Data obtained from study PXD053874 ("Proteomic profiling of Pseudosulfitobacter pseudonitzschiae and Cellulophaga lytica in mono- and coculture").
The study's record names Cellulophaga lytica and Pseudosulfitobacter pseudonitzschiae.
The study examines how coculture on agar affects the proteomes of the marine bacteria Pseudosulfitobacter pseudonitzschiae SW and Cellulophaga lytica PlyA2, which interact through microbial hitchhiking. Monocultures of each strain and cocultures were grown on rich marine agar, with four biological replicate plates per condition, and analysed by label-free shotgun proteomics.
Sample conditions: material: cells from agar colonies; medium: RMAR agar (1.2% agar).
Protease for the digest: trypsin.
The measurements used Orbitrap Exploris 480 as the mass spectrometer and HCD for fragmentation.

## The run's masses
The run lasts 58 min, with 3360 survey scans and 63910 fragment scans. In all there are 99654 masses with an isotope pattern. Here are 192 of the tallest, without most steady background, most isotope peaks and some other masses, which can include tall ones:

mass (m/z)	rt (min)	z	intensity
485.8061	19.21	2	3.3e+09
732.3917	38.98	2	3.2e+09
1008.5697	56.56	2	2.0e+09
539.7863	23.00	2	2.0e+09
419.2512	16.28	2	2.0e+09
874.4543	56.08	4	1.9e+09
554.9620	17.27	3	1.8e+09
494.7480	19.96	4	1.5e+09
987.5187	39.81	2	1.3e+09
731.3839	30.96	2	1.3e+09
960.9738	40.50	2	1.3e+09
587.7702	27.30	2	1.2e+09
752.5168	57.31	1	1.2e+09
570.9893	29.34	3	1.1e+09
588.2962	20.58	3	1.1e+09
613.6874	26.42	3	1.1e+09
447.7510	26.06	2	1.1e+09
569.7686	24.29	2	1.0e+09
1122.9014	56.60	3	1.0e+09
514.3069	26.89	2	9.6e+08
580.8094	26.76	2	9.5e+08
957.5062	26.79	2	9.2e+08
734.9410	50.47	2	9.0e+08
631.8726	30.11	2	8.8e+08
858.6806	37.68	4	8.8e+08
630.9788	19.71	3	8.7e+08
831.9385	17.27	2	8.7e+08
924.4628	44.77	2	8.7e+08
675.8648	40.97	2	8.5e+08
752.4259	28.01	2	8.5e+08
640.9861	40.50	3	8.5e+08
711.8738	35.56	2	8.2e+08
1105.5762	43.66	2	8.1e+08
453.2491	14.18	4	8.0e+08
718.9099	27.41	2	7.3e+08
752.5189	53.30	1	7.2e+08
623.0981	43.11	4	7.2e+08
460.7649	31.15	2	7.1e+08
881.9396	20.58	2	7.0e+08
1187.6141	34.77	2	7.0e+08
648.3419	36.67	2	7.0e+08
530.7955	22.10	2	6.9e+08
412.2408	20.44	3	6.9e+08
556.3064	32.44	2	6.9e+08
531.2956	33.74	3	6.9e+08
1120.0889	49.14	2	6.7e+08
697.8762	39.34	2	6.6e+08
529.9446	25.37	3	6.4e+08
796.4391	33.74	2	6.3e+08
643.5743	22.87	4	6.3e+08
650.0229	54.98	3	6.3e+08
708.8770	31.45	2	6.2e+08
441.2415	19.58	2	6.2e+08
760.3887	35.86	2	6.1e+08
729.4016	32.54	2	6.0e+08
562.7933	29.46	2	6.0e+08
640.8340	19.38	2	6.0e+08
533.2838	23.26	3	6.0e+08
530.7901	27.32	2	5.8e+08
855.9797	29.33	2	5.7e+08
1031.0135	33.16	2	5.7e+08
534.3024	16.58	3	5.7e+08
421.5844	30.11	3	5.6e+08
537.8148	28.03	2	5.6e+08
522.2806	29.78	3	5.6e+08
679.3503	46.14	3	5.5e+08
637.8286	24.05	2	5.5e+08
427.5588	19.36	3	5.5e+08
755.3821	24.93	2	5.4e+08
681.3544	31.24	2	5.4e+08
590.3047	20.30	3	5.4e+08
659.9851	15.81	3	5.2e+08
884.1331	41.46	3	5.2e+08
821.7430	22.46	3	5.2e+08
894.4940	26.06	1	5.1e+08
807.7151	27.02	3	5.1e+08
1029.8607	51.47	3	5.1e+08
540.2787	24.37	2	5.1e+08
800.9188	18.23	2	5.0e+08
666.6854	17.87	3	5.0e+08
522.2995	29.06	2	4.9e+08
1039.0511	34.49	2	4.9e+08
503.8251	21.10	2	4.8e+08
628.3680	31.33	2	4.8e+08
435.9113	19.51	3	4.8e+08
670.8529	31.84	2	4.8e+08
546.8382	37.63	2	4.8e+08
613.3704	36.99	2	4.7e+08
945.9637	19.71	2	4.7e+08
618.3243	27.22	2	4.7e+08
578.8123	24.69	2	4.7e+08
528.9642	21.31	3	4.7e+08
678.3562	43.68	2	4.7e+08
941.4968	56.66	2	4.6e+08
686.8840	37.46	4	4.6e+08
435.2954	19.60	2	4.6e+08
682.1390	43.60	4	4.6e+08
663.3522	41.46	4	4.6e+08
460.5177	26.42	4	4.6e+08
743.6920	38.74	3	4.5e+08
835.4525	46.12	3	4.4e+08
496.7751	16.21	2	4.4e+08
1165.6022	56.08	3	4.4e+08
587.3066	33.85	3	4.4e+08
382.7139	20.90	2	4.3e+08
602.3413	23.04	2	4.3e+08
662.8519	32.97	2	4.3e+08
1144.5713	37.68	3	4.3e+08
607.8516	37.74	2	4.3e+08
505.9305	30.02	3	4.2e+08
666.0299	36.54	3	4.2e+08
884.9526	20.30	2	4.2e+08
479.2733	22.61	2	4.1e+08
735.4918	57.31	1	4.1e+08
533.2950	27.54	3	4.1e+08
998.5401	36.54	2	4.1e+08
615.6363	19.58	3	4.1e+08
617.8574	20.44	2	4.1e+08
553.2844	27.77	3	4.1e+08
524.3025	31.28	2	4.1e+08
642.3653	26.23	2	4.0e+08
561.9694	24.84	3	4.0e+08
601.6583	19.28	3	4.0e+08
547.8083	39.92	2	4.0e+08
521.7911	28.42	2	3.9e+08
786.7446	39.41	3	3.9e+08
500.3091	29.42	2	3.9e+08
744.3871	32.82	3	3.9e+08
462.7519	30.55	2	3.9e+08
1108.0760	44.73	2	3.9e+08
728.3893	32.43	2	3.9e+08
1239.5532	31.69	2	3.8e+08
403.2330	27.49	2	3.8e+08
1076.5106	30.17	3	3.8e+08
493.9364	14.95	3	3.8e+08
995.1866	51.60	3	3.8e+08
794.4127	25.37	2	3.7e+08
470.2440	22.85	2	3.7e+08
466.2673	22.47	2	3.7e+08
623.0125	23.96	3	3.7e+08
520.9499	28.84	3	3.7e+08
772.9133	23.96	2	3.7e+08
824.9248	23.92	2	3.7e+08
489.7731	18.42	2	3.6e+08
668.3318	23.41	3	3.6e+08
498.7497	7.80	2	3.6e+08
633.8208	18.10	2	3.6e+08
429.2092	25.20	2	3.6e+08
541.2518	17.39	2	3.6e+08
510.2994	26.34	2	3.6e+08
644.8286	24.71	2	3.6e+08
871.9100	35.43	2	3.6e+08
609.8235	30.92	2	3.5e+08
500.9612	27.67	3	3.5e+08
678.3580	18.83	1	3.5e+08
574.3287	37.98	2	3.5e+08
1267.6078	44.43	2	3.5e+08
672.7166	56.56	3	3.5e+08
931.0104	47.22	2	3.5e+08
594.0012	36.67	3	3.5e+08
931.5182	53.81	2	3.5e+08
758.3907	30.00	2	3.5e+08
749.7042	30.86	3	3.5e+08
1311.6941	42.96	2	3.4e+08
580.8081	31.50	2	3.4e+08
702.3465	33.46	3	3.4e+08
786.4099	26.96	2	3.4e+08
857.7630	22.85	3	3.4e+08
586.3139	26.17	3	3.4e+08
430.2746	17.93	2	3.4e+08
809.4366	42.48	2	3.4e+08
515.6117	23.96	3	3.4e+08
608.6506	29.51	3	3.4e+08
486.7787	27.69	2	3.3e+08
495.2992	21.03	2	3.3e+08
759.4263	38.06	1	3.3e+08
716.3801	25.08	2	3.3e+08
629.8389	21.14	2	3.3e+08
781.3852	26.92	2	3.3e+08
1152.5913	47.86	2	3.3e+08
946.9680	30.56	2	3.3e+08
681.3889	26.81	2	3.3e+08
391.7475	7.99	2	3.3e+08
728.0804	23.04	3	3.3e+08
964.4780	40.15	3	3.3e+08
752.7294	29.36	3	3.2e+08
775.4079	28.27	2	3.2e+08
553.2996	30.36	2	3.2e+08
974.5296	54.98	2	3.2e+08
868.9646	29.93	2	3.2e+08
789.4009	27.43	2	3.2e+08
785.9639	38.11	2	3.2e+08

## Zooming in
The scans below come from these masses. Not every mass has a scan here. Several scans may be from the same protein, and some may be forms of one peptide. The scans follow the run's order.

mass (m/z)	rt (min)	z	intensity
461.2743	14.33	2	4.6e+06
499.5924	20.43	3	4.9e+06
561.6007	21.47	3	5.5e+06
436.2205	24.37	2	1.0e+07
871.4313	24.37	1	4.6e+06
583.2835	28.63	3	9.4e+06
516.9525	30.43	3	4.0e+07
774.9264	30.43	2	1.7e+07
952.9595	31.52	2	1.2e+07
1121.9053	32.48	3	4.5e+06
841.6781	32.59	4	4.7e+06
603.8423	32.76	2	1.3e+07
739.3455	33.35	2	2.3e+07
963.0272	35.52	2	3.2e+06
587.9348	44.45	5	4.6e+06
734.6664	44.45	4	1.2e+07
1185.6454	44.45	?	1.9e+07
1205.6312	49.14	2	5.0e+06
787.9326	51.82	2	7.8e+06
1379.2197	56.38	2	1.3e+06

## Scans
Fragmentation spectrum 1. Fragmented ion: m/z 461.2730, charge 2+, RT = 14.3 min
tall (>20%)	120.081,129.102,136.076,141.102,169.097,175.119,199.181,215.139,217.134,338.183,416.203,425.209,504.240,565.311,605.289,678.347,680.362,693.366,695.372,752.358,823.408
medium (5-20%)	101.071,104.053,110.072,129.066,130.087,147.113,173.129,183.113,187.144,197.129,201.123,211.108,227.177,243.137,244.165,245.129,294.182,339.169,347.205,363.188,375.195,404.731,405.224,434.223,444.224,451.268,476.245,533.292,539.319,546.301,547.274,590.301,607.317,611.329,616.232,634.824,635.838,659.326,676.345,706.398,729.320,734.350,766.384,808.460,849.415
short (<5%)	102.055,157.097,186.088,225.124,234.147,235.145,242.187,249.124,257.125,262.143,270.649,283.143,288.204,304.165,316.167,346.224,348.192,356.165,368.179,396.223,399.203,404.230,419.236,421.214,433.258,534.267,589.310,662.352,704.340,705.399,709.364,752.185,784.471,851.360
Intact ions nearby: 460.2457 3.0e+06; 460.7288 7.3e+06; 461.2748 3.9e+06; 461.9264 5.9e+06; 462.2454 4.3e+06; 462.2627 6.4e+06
Fragment annotation:
- y1, 147.113
- y2, 262.143
- y3, 363.188
- y4, 434.223
- y5, 533.292
- y6, 680.362
- y7, 808.460
- y7(2+), 404.731
- b2, 242.187
- y1-H2O, 129.102
- y1-NH3, 130.087
- y6-H2O, 662.352
- y7-NH3(2+), 396.223
- immonium F, 120.081
Proposed sequence: IKFVATDK (confidence 0.90)

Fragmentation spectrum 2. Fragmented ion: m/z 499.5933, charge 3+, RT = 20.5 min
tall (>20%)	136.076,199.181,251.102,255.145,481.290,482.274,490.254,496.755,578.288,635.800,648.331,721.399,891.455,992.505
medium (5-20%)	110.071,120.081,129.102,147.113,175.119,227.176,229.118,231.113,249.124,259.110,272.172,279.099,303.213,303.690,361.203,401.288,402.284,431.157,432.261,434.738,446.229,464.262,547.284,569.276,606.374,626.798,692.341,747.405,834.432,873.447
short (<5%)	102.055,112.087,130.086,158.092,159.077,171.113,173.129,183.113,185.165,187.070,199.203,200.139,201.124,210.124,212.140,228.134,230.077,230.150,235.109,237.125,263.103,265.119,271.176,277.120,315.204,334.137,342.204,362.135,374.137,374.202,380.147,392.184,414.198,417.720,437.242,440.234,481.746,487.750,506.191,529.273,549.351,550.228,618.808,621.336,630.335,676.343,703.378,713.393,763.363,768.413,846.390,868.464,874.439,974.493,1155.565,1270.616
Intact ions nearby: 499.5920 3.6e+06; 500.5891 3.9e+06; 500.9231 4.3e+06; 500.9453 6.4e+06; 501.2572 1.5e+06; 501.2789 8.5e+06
Fragment annotation:
- y1, 147.113
- y3, 432.261
- y4, 547.284
- y5, 648.331
- y6, 747.405
- y6(2+), 374.202
- y7, 834.432
- y7(2+), 417.720
- y8, 891.455
- y8(2+), 446.229
- y9, 992.505
- y9(2+), 496.755
- y10, 1155.565
- y10(2+), 578.288
- y11(2+), 635.800
- y12(2+), 692.341
- b2, 227.176
- b3, 342.204
- y1-H2O, 129.102
- y1-NH3, 130.086
- y4-H2O, 529.273
- y8-H2O, 873.447
- y8-NH3, 874.439
- y9-H2O, 974.493
- y9-H2O(2+), 487.750
- y10-H2O(2+), 569.276
- y11-H2O(2+), 626.798
- a2, 199.181
- internal-DYT-H2O, 362.135
- internal-DYT, 380.147
- internal-LDY, 392.184
- immonium E, 102.055
- immonium R-NH3, 112.087
- immonium Y, 136.076
Proposed sequence: LLDYTGSVTDREK (confidence 0.99)

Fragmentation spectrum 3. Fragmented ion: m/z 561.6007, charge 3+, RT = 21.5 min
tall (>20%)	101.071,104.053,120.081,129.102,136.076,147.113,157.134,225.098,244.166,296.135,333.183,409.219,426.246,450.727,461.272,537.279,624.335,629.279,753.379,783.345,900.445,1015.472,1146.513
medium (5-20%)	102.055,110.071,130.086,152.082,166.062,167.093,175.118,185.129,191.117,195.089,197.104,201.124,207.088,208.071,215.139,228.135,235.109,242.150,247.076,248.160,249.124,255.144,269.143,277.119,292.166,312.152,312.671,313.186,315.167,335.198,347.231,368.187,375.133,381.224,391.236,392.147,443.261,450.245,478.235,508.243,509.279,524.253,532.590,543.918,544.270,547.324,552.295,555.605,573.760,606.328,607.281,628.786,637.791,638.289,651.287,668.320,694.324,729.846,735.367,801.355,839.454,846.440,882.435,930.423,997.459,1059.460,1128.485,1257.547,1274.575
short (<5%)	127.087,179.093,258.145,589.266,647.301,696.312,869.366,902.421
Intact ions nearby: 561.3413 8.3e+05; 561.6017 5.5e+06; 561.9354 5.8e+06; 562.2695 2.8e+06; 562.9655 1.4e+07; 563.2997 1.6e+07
Fragment annotation:
- y1, 147.113
- y3(2+), 167.093
- y4, 461.272
- y5, 624.335
- y5(2+), 312.671
- y6, 753.379
- y7, 900.445
- y7(2+), 450.727
- y8, 1015.472
- y8(2+), 508.243
- y9, 1146.513
- y9(2+), 573.760
- y10, 1274.575
- y10(2+), 637.791
- y12(2+), 729.846
- y13(3+), 532.590
- b2, 225.098
- b3, 296.135
- b4, 409.219
- b5, 537.279
- b5(2+), 269.143
- b6, 668.320
- b7, 783.345
- b9, 1059.460
- y1-H2O, 129.102
- y1-NH3, 130.086
- y2-H2O, 258.145
- y3-H2O, 315.167
- y4-H2O, 443.261
- y5-H2O, 606.328
- y6-H2O, 735.367
- y6-H2O(2+), 368.187
- y7-H2O, 882.435
- y8-H2O, 997.459
- y10-NH3, 1257.547
- y10-H2O(2+), 628.786
- y10-NH3(2+), 629.279
- b2-H2O, 207.088
- b6-NH3, 651.287
- a2, 197.104
- a4, 381.224
- a5, 509.279
- internal-AI-CO, 157.134
- internal-AI, 185.129
- internal-IQ, 242.150
- internal-MD, 247.076
- internal-FE-CO, 249.124
- internal-FE, 277.119
- internal-YK, 292.166
- internal-AIQ, 313.186
- internal-QMD, 375.133
- internal-DFE, 392.147
- internal-HAIQ, 450.245
- immonium Q, 101.071
- immonium E, 102.055
- immonium M, 104.053
- immonium H, 110.071
- immonium F, 120.081
- immonium Y, 136.076
- y10(2+) M+1, 638.289
Proposed sequence: SHAIQMDFEYKGEK (confidence 0.99)

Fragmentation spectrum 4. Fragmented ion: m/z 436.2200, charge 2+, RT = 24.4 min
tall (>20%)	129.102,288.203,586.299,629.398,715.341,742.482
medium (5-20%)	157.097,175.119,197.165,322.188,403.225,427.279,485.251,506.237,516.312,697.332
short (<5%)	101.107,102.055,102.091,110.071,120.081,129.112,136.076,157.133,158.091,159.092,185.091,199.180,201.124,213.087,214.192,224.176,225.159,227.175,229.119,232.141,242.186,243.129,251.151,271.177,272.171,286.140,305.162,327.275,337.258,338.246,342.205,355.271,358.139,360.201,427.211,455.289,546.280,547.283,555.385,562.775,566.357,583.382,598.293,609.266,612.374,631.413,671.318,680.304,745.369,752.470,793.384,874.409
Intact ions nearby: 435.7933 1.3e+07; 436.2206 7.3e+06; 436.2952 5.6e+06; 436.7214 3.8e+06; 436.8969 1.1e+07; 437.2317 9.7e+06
Fragment annotation:
- y1, 175.119
- y2, 322.188
- y3, 485.251
- y4, 586.299
- y5, 715.341
- b2, 157.097
- b3, 286.140
- y1-NH3, 158.091
- y2-NH3, 305.162
- a2, 129.102
- prec-H2O(2+), 427.211
- internal-VE-CO, 201.124
- internal-VE, 229.119
- immonium E, 102.055
- immonium F, 120.081
- immonium R, 129.112
- immonium Y, 136.076
Proposed sequence: GVETYFR (confidence 0.99)
Likely also present: KIILDLR (2+, m/z 435.79): b2 242.186, y2 288.203, b3 355.271, y4 516.312, b5 583.382, y5 629.398, y6 742.482

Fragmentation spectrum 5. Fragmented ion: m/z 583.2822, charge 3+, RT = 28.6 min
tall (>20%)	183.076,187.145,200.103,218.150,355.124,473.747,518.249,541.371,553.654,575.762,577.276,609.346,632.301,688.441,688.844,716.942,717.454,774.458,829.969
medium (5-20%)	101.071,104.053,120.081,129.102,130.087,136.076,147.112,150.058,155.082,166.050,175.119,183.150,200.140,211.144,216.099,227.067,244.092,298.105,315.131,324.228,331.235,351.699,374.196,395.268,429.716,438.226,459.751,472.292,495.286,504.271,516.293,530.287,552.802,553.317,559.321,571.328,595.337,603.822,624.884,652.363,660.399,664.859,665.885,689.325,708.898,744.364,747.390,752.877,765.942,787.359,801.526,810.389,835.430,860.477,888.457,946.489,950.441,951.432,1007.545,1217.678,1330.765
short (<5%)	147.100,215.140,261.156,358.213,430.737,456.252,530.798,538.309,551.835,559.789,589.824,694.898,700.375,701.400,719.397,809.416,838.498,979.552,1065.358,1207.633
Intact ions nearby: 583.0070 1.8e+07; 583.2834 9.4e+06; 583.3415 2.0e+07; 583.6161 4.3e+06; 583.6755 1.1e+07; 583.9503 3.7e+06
Fragment annotation:
- y1, 175.119
- y5(2+), 351.699
- y8(2+), 518.249
- y9(2+), 575.762
- y10(2+), 632.301
- y11(2+), 688.844
- y12(2+), 752.877
- y13(2+), 810.389
- b2, 244.092
- b13(2+), 787.359
- y12-NH3(2+), 744.364
- b2-NH3, 227.067
- b3-NH3, 355.124
- a1, 101.071
- a2, 216.099
- prec-H2O(3+), 577.276
- immonium M, 104.053
Proposed sequence: QDQLLDSMDLERER (confidence 0.99)
Likely also present: AQDLARPGHIFPLIAK (3+, m/z 583.01): y1 147.112, b2 200.103, y2 218.150, b3 315.131, y3 331.235, y5 541.371, y6 688.441, y7 801.526, b9 946.489

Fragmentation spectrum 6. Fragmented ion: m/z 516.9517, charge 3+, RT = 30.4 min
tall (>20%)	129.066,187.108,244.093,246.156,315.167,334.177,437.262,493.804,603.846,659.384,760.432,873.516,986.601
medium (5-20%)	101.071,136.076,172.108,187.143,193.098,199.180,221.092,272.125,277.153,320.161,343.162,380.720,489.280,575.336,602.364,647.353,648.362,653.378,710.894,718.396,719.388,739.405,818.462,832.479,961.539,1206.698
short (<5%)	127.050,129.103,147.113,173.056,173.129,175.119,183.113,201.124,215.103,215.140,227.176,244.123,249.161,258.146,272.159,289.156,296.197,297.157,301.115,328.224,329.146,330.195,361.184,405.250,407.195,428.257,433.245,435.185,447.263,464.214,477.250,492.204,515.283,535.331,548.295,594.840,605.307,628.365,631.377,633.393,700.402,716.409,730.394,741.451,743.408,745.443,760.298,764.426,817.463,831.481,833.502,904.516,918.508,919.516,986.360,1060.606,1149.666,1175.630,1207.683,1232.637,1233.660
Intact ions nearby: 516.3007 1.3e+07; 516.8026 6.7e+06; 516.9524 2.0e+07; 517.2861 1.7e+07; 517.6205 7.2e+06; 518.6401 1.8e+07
Fragment annotation:
- y1, 175.119
- y2, 246.156
- y3, 361.184
- y4, 489.280
- y5, 602.364
- y6, 659.384
- y6(2+), 330.195
- y7, 760.432
- y7(2+), 380.720
- y8, 873.516
- y8(2+), 437.262
- y9, 986.601
- y9(2+), 493.804
- y10, 1149.666
- y10(2+), 575.336
- y11(2+), 603.846
- y12(2+), 653.378
- y13(2+), 710.894
- y14(2+), 739.405
- b2, 129.066
- b3, 244.093
- b4, 343.162
- b12(2+), 594.840
- y7-NH3, 743.408
- y8-H2O(2+), 428.257
- y14-H2O(2+), 730.394
- a2, 101.071
- a4, 315.167
- internal-GD, 173.056
- internal-DV-CO, 187.108
- internal-IT-CO, 187.143
- internal-GY-CO, 193.098
- internal-LI-CO, 199.180
- internal-DV, 215.103
- internal-IT, 215.140
- internal-GY, 221.092
- internal-LI, 227.176
- internal-YL-CO, 249.161
- internal-GDV, 272.125
- internal-ITG, 272.159
- internal-YL, 277.153
- internal-VGY, 320.161
- internal-LIT, 328.224
- internal-GDVG, 329.146
- internal-GYL, 334.177
- internal-VGYL, 433.245
- internal-DVGY, 435.185
- internal-GYLI, 447.263
- immonium Y, 136.076
Proposed sequence: AGDVGYLITGIKDAR (confidence 0.99)
Likely also present: LSLAGIAMQK (2+, m/z 516.30): y1 147.113, b2 201.124, y4 477.250, y6 647.353, y7 718.396, y8 831.481, y9 918.508

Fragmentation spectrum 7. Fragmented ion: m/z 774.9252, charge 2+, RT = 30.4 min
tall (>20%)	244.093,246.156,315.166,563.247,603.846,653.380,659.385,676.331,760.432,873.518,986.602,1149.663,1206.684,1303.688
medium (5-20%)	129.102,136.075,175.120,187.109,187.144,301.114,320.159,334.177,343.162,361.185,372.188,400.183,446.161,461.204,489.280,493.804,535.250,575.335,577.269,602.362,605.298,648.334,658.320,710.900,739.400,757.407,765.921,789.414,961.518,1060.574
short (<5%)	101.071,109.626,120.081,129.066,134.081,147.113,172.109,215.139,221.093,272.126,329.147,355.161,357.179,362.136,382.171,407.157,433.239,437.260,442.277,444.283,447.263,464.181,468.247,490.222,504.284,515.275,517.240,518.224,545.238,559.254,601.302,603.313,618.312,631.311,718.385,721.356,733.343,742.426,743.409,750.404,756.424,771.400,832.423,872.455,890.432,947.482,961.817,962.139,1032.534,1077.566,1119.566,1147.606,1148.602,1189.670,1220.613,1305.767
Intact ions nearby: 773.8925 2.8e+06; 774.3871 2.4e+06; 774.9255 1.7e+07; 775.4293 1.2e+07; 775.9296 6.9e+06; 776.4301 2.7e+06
The same neutral mass as scan 6, at another charge and at about the same time. The peaks in common include that scan's y9, y9(2+), y10, y10(2+), y11(2+), y12(2+), y13(2+) and y14(2+).
Fragment annotation:
- y1, 175.120
- y2, 246.156
- y3, 361.185
- y4, 489.280
- y5, 602.362
- y6, 659.385
- y7, 760.432
- y8, 873.518
- y8(2+), 437.260
- y9, 986.602
- y9(2+), 493.804
- y10, 1149.663
- y10(2+), 575.335
- y11, 1206.684
- y11(2+), 603.846
- y12(2+), 653.380
- y13(2+), 710.900
- y14(2+), 739.400
- b2, 129.066
- b3, 244.093
- b4, 343.162
- b5, 400.183
- b6, 563.247
- b7, 676.331
- b8, 789.414
- b10, 947.482
- b11, 1060.574
- b13, 1303.688
- y7-H2O, 742.426
- y7-NH3, 743.409
- y11-NH3, 1189.670
- b5-H2O, 382.171
- b6-H2O, 545.238
- b7-H2O, 658.320
- b8-H2O, 771.400
- b9-H2O, 872.455
- a2, 101.071
- a4, 315.166
- a5, 372.188
- a6, 535.250
- a7, 648.334
- prec-H2O(2+), 765.921
- internal-IT-CO, 187.144
- internal-IT, 215.139
- internal-GY, 221.093
- internal-GDV, 272.126
- internal-VGY, 320.159
- internal-GDVG, 329.147
- internal-GYL, 334.177
- internal-GYLI, 447.263
- immonium Y, 136.075
Proposed sequence: AGDVGYLITGIKDAR (confidence 0.99)

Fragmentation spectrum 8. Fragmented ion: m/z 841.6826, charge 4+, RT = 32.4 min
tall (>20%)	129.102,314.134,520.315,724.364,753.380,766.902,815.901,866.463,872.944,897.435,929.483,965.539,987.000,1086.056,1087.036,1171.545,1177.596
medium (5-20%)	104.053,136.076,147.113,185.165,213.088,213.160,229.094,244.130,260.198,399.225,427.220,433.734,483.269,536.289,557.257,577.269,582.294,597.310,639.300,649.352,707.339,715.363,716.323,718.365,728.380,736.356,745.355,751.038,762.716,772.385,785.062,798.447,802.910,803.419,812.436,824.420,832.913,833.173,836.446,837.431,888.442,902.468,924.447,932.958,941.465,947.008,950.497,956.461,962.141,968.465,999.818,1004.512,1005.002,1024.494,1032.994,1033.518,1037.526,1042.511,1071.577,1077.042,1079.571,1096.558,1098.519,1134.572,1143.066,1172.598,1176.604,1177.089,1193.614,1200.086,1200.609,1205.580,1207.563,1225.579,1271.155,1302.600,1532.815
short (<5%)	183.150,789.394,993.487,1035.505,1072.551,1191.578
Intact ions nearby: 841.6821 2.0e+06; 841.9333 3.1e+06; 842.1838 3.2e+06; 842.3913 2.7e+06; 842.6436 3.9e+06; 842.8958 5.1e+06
Fragment annotation:
- y1, 147.113
- y2, 260.198
- y4, 520.315
- y5, 649.352
- y12(2+), 718.365
- y13, 1532.815
- y13(2+), 766.902
- y14(2+), 824.420
- y15(2+), 872.944
- y15(3+), 582.294
- y16(2+), 929.483
- y17(2+), 987.000
- y18(2+), 1037.526
- y19(2+), 1086.056
- y19(3+), 724.364
- y20(2+), 1143.066
- y21(2+), 1200.086
- b2, 244.130
- b5, 557.257
- b7, 753.380
- b8, 866.463
- b8(2+), 433.734
- b9, 965.539
- b9(2+), 483.269
- b10, 1079.571
- b11, 1193.614
- b11(2+), 597.310
- b28(3+), 1035.505
- y1-H2O, 129.102
- y14-NH3(2+), 815.901
- y19-H2O(2+), 1077.042
- y20-NH3(2+), 1134.572
- y21-NH3(2+), 1191.578
- b7-NH3, 736.356
- b11-NH3, 1176.604
- b14-NH3(2+), 745.355
- b18-NH3(2+), 956.461
- prec-NH3(4+), 837.431
- internal-VI-CO, 185.165
- internal-DP, 213.088
- internal-VI, 213.160
- internal-NN, 229.094
- internal-PDT, 314.134
- internal-PTDL, 427.220
- internal-PTDLPD, 639.300
- immonium Y, 136.076
Proposed sequence: KDPDTPVIVNNPTDLPDPSSIDRVEEPYIK (confidence 0.99)

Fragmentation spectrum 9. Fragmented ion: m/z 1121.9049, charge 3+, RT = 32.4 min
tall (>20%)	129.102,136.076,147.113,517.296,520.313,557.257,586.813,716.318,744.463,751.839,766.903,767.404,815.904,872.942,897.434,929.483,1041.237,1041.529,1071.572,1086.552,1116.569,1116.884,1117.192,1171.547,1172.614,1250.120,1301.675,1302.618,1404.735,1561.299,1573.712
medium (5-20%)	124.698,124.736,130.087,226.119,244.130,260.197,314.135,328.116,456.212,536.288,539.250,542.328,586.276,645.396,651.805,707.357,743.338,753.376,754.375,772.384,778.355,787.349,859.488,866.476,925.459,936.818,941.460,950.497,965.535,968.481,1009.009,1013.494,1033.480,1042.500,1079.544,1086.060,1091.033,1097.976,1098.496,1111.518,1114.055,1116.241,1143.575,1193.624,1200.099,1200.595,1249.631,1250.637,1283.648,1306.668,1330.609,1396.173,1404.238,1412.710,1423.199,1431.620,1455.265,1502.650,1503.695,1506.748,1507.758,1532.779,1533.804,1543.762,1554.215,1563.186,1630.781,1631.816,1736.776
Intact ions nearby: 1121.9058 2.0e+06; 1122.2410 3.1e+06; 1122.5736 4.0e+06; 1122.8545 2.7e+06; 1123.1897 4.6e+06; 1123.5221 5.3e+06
Same neutral mass as scan 8, at another charge and at about the same time. Recurring here: that scan's y1, y2, y4, y13(2+), y15(2+), y16(2+), y19(2+) and y21(2+).
Fragment annotation:
- y1, 147.113
- y2, 260.197
- y4, 520.313
- y8(2+), 517.296
- y13, 1532.779
- y13(2+), 766.903
- y15(2+), 872.942
- y16(2+), 929.483
- y19(2+), 1086.060
- y21(2+), 1200.099
- y22(2+), 1249.631
- y25(2+), 1404.238
- b2, 244.130
- b4, 456.212
- b5, 557.257
- b7, 753.376
- b8, 866.476
- b9, 965.535
- b11, 1193.624
- b14, 1506.748
- y1-H2O, 129.102
- y1-NH3, 130.087
- y14-NH3, 1630.781
- y14-NH3(2+), 815.904
- b2-H2O, 226.119
- b5-H2O, 539.250
- b28-H2O(2+), 1543.762
- prec-NH3(3+), 1116.241
- internal-PDT, 314.135
- internal-DPD, 328.116
- immonium Y, 136.076
- y13(2+) M+1, 767.404
- prec-NH3(3+) M+1, 1116.569
- y21(2+) M+1, 1200.595
- b14 M+1, 1507.758
Proposed sequence: KDPDTPVIVNNPTDLPDPSSIDRVEEPYIK (confidence 0.90)
Likely also present: KLGYNMSFTEMEAAYSNQETPDDVKEQLK (3+, m/z 1122.86): y5 645.396, b6 707.357, y6 744.463, y7 859.488, b8 941.460, b9 1042.500, y9 1071.572, b10 1171.547, y10 1172.614, b14 1573.712, b15 1736.776

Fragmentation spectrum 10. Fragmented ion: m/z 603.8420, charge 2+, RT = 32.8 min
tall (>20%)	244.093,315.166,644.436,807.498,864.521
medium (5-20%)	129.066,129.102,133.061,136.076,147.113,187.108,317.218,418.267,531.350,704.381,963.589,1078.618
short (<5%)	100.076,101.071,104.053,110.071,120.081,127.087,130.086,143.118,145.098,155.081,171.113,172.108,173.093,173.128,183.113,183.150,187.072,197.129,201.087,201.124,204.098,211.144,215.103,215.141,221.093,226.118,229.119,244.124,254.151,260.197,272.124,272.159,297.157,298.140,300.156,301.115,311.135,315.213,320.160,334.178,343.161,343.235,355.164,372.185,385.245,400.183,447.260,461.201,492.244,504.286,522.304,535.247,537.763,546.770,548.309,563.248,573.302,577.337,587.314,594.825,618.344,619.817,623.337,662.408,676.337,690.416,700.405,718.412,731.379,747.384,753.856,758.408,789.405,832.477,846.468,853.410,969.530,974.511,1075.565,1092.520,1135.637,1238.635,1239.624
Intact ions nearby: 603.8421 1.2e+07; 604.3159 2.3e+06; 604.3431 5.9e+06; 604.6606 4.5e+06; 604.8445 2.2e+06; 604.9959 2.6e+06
Against scan 6, the neutral mass is about 342.16 Da lighter. Shared peaks include that scan's b2, b3 and b4. Moved by the same mass: that scan's y4 to 147.113 (y1 here), y5 to 260.197 (y2 here), y6 to 317.218 (y3 here), y7 to 418.267 (y4 here), y8 to 531.350 (y5 here).
Fragment annotation:
- y1, 147.113
- y2, 260.197
- y3, 317.218
- y4, 418.267
- y5, 531.350
- y6, 644.436
- y7, 807.498
- y8, 864.521
- y9, 963.589
- y10, 1078.618
- y11, 1135.637
- b2, 129.066
- b3, 244.093
- b4, 343.161
- b5, 400.183
- b6, 563.248
- b7, 676.337
- y1-H2O, 129.102
- y1-NH3, 130.086
- a2, 101.071
- a4, 315.166
- internal-GI-CO, 143.118
- internal-GI, 171.113
- internal-DV-CO, 187.108
- internal-IT-H2O, 197.129
- internal-DV, 215.103
- internal-IT, 215.141
- internal-GY, 221.093
- internal-GDV, 272.124
- internal-VGY, 320.160
- internal-GYL, 334.178
- internal-LITG, 385.245
- internal-GYLI, 447.260
- immonium Y, 136.076
Proposed sequence: AGDVGYLITGIK (confidence 0.99)
Likely also present: ATVEAVYTQVEDDIKK (3+, m/z 603.65): b2 173.093, b3 272.159, y5 618.344, y8 974.511, y9 1075.565, y10 1238.635

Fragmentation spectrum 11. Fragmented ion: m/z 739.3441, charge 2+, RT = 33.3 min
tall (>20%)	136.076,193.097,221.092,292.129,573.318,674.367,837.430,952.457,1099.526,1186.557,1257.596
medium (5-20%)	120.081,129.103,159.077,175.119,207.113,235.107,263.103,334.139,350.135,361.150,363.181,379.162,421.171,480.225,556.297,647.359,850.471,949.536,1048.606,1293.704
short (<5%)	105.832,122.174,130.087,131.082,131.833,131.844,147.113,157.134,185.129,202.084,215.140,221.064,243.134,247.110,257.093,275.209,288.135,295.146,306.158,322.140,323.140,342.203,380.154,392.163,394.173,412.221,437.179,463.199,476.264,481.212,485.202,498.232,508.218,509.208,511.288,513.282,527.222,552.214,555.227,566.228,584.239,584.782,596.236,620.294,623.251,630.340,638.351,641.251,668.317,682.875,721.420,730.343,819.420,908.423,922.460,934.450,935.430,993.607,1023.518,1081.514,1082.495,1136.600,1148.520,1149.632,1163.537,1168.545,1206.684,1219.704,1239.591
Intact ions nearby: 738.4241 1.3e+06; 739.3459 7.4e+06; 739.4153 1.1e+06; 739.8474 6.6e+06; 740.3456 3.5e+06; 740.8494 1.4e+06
Fragment annotation:
- y1, 175.119
- y2, 306.158
- y3, 363.181
- y4, 476.264
- y5, 573.318
- y6, 674.367
- y7, 837.430
- y8, 952.457
- y9, 1099.526
- y10, 1186.557
- y11, 1257.596
- b2, 221.092
- b3, 292.129
- b4, 379.162
- b6, 641.251
- y5-NH3, 556.297
- y7-H2O, 819.420
- y8-H2O, 934.450
- y8-NH3, 935.430
- y9-H2O, 1081.514
- y9-NH3, 1082.495
- y10-H2O, 1168.545
- y10-H2O(2+), 584.782
- y11-H2O, 1239.591
- y11-H2O(2+), 620.294
- b4-H2O, 361.150
- b5-H2O, 508.218
- b6-H2O, 623.251
- a2, 193.097
- prec-H2O(2+), 730.343
- internal-AS-CO, 131.082
- internal-AS, 159.077
- internal-YA-CO, 207.113
- internal-YA, 235.107
- internal-FD, 263.103
- internal-YAS, 322.140
- internal-SFD, 350.135
- internal-ASFD, 421.171
- immonium F, 120.081
- immonium Y, 136.076
Proposed sequence: GYASFDYTPIGMR (confidence 0.99)

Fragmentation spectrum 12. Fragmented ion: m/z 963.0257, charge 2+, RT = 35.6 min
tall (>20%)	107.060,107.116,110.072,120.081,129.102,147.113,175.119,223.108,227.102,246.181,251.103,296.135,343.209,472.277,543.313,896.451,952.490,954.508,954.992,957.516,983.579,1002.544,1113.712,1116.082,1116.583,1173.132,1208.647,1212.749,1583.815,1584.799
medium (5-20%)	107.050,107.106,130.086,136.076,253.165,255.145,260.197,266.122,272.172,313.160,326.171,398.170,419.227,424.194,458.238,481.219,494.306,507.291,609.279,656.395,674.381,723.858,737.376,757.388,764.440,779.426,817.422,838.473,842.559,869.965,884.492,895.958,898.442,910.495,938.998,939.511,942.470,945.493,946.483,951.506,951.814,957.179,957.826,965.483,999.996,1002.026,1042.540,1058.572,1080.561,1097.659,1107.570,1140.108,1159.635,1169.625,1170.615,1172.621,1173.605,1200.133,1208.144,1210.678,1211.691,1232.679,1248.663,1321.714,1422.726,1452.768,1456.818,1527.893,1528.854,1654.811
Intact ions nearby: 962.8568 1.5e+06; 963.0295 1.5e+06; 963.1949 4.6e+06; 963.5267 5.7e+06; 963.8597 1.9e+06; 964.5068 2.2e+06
Fragment annotation:
- y1, 147.113
- y2, 260.197
- y7, 842.559
- y10, 1113.712
- y11, 1212.749
- y13, 1456.818
- y14, 1527.893
- y14(2+), 764.440
- b2, 251.103
- b3, 398.170
- y1-H2O, 129.102
- y1-NH3, 130.086
- y16-H2O(2+), 910.495
- a2, 223.108
- prec-NH3(2+), 954.508
- immonium F, 120.081
- immonium Y, 136.076
Proposed sequence: SYFADEVGTLKLNQVIK (confidence 0.99)

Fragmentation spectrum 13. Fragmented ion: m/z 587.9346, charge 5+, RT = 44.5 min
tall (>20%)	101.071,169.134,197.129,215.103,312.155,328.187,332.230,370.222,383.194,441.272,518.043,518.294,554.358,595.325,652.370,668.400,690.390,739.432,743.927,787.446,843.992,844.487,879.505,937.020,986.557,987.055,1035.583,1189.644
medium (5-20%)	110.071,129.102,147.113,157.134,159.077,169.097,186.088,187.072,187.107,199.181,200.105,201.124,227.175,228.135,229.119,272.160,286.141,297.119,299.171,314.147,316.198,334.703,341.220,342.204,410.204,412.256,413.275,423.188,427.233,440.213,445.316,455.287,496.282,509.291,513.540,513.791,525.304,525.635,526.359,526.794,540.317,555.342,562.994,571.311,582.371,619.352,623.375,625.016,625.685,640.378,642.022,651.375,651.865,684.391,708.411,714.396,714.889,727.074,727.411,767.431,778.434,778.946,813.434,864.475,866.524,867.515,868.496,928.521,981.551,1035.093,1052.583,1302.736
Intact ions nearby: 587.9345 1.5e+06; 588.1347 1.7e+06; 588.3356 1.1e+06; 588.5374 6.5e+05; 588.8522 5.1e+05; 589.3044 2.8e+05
Fragment annotation:
- y1, 147.113
- y3, 332.230
- y4, 445.316
- y5, 582.371
- y6(2+), 341.220
- y8, 866.524
- y9, 981.551
- y10, 1052.583
- y10(2+), 526.794
- y11, 1189.644
- y11(2+), 595.325
- y12, 1302.736
- y12(2+), 651.865
- y13(2+), 708.411
- y14(2+), 743.927
- y14(3+), 496.282
- y15(2+), 787.446
- y15(3+), 525.304
- y16(2+), 843.992
- y16(3+), 562.994
- y17(2+), 879.505
- y18(2+), 937.020
- y18(3+), 625.016
- y19(2+), 986.557
- y20(2+), 1035.093
- y20(3+), 690.390
- b2, 215.103
- b3, 328.187
- b4, 441.272
- b5, 554.358
- b6, 668.400
- b7, 739.432
- b20(2+), 1035.583
- y1-H2O, 129.102
- y15-H2O(2+), 778.434
- y15-NH3(2+), 778.946
- y18-NH3(2+), 928.521
- b6-NH3, 651.375
- a2, 187.107
- a4, 413.275
- a5, 526.359
- internal-SA, 159.077
- internal-PV-CO, 169.134
- internal-NA, 186.088
- internal-DA, 187.072
- internal-PV, 197.129
- internal-IL-CO, 199.181
- internal-AQ, 200.105
- internal-LS, 201.124
- internal-IL, 227.175
- internal-LN, 228.135
- internal-DI, 229.119
- internal-ALS, 272.160
- internal-VDA, 286.141
- internal-LNA, 299.171
- internal-PVD, 312.155
- internal-NAQ, 314.147
- internal-DIL, 342.204
- internal-PVDA, 383.194
- internal-LLNA, 412.256
- internal-LNAQ, 427.233
- internal-QPVD, 440.213
- internal-DILL, 455.287
- immonium Q, 101.071
- immonium H, 110.071
- y15(3+) M+1, 525.635
- y12(2+) M+1, 652.370
- y16(2+) M+1, 844.487
- y19(2+) M+1, 987.055
Proposed sequence: VDILLNAQPVDALSALIHADNAVHIGKK (confidence 0.99)

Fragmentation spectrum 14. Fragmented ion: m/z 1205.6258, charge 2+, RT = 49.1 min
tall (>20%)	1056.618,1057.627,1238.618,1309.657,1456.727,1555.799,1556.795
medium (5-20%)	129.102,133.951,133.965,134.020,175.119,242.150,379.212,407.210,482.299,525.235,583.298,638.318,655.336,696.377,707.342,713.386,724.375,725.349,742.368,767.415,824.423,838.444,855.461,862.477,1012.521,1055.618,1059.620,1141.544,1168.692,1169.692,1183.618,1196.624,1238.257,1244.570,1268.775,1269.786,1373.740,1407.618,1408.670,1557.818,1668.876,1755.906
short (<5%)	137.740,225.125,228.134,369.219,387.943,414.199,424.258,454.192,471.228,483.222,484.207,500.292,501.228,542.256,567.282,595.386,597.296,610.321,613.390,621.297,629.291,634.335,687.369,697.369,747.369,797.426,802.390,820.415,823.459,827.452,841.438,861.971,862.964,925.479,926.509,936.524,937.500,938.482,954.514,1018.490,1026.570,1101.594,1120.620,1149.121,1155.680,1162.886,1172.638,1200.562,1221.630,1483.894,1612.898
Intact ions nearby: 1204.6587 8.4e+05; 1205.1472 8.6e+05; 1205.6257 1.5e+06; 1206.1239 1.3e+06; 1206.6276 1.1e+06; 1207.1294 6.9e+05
Fragment annotation:
- y1, 175.119
- y3, 379.212
- y5, 583.298
- y6, 696.377
- y7, 767.415
- y8, 838.444
- y9, 925.479
- y10, 1012.521
- y11, 1141.544
- y12, 1238.618
- y13, 1309.657
- y14, 1456.727
- y15, 1555.799
- y16, 1668.876
- y17, 1755.906
- b2, 242.150
- b6, 655.336
- b7, 742.368
- b8, 855.461
- b9, 954.514
- b10, 1101.594
- b11, 1172.638
- b2-NH3, 225.125
- b5-NH3, 567.282
- b6-NH3, 638.318
- b7-H2O, 724.375
- b7-NH3, 725.349
- b9-H2O, 936.524
- b9-NH3, 937.500
- prec-H2O(2+), 1196.624
- internal-LN, 228.134
- internal-LNDA, 414.199
- y15 M+1, 1556.795
Proposed sequence: LQLNDASLVFAPESSAALGFGFR (confidence 0.99)

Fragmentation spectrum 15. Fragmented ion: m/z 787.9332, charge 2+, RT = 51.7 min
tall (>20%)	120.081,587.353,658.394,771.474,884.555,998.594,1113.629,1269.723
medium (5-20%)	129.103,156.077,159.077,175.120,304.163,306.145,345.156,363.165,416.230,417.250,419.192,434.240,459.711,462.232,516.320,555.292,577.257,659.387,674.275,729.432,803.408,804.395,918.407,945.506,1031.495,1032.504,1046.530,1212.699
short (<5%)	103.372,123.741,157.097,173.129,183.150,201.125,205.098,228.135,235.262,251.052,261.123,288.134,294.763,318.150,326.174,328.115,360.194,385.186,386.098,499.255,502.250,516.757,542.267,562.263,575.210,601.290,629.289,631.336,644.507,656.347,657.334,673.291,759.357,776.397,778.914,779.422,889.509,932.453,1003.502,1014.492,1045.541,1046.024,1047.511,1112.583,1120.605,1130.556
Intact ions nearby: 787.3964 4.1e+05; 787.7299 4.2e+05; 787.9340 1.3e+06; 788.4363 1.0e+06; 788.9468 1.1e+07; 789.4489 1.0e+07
Fragment annotation:
- y1, 175.120
- y2, 304.163
- y3, 417.250
- y4, 516.320
- y5, 587.353
- y6, 658.394
- y7, 771.474
- y8, 884.555
- y9, 998.594
- y10, 1113.629
- y11, 1212.699
- y12, 1269.723
- b2, 159.077
- b3, 306.145
- b4, 363.165
- b5, 462.232
- b6, 577.257
- b8, 804.395
- b3-H2O, 288.134
- b4-H2O, 345.156
- b7-H2O, 673.291
- b7-NH3, 674.275
- a5, 434.240
- a8, 776.397
- prec-H2O(2+), 778.914
- prec-NH3(2+), 779.422
- internal-GV-CO, 129.103
- internal-GV, 157.097
- internal-GF, 205.098
- internal-NI, 228.135
- internal-FGVD, 419.192
- immonium F, 120.081
Proposed sequence: TGFGVDNILAAVIER (confidence 0.99)

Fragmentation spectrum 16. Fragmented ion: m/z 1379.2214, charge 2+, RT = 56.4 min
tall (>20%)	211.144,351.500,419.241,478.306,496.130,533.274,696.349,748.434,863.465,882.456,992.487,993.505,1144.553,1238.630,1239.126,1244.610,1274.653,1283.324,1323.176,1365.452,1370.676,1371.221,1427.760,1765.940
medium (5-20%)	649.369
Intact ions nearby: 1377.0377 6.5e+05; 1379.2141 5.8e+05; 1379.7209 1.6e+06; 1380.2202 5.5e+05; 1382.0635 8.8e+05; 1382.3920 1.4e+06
Fragment annotation:
- y3, 419.241
- y4, 533.274
- y5, 696.349
- y7, 882.456
- y9, 1144.553
- y12, 1427.760
- y15, 1765.940
- y22(2+), 1238.630
- b2, 211.144
- b5, 478.306
- b7, 649.369
- b8, 748.434
- b9, 863.465
- b10, 992.487
- prec-NH3(2+), 1370.676
- y22(2+) M+1, 1239.126
Proposed sequence: IPAPVGNVDEPLQALVFDSVYNPFR (confidence 0.99)

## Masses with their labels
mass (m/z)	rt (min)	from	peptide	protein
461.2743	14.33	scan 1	IKFVATDK	lepA
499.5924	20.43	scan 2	LLDYTGSVTDREK	lepA
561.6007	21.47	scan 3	SHAIQMDFEYKGEK	lepA
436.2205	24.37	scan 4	GVETYFR	lepA
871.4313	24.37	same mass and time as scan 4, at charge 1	GVETYFR	lepA
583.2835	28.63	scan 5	QDQLLDSMDLERER	lepA
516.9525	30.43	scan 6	AGDVGYLITGIKDAR	lepA
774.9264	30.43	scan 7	AGDVGYLITGIKDAR	lepA
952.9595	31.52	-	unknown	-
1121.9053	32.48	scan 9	KDPDTPVIVNNPTDLPDPSSIDRVEEPYIK	lepA
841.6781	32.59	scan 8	KDPDTPVIVNNPTDLPDPSSIDRVEEPYIK	lepA
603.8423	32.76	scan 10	AGDVGYLITGIK	lepA
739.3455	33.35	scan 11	GYASFDYTPIGMR	lepA
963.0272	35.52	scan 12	SYFADEVGTLKLNQVIK	lepA
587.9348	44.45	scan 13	VDILLNAQPVDALSALIHADNAVHIGKK	lepA
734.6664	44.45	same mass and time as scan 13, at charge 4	VDILLNAQPVDALSALIHADNAVHIGKK	lepA
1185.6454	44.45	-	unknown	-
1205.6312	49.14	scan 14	LQLNDASLVFAPESSAALGFGFR	lepA
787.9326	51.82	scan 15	TGFGVDNILAAVIER	lepA
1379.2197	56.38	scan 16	IPAPVGNVDEPLQALVFDSVYNPFR	lepA

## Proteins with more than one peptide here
- Scans 1, 2, 3, 4, 5, 6, 7, 8, 9, 10, 11, 12, 13, 14, 15 and 16: 14 peptides of Elongation factor 4 (lepA, F0RGU4). These scans cover residues 24-50, 56-69, 164-210, 222-246, 251-265, 316-338, 377-406, 466-478 and 485-512 of its 598 residues.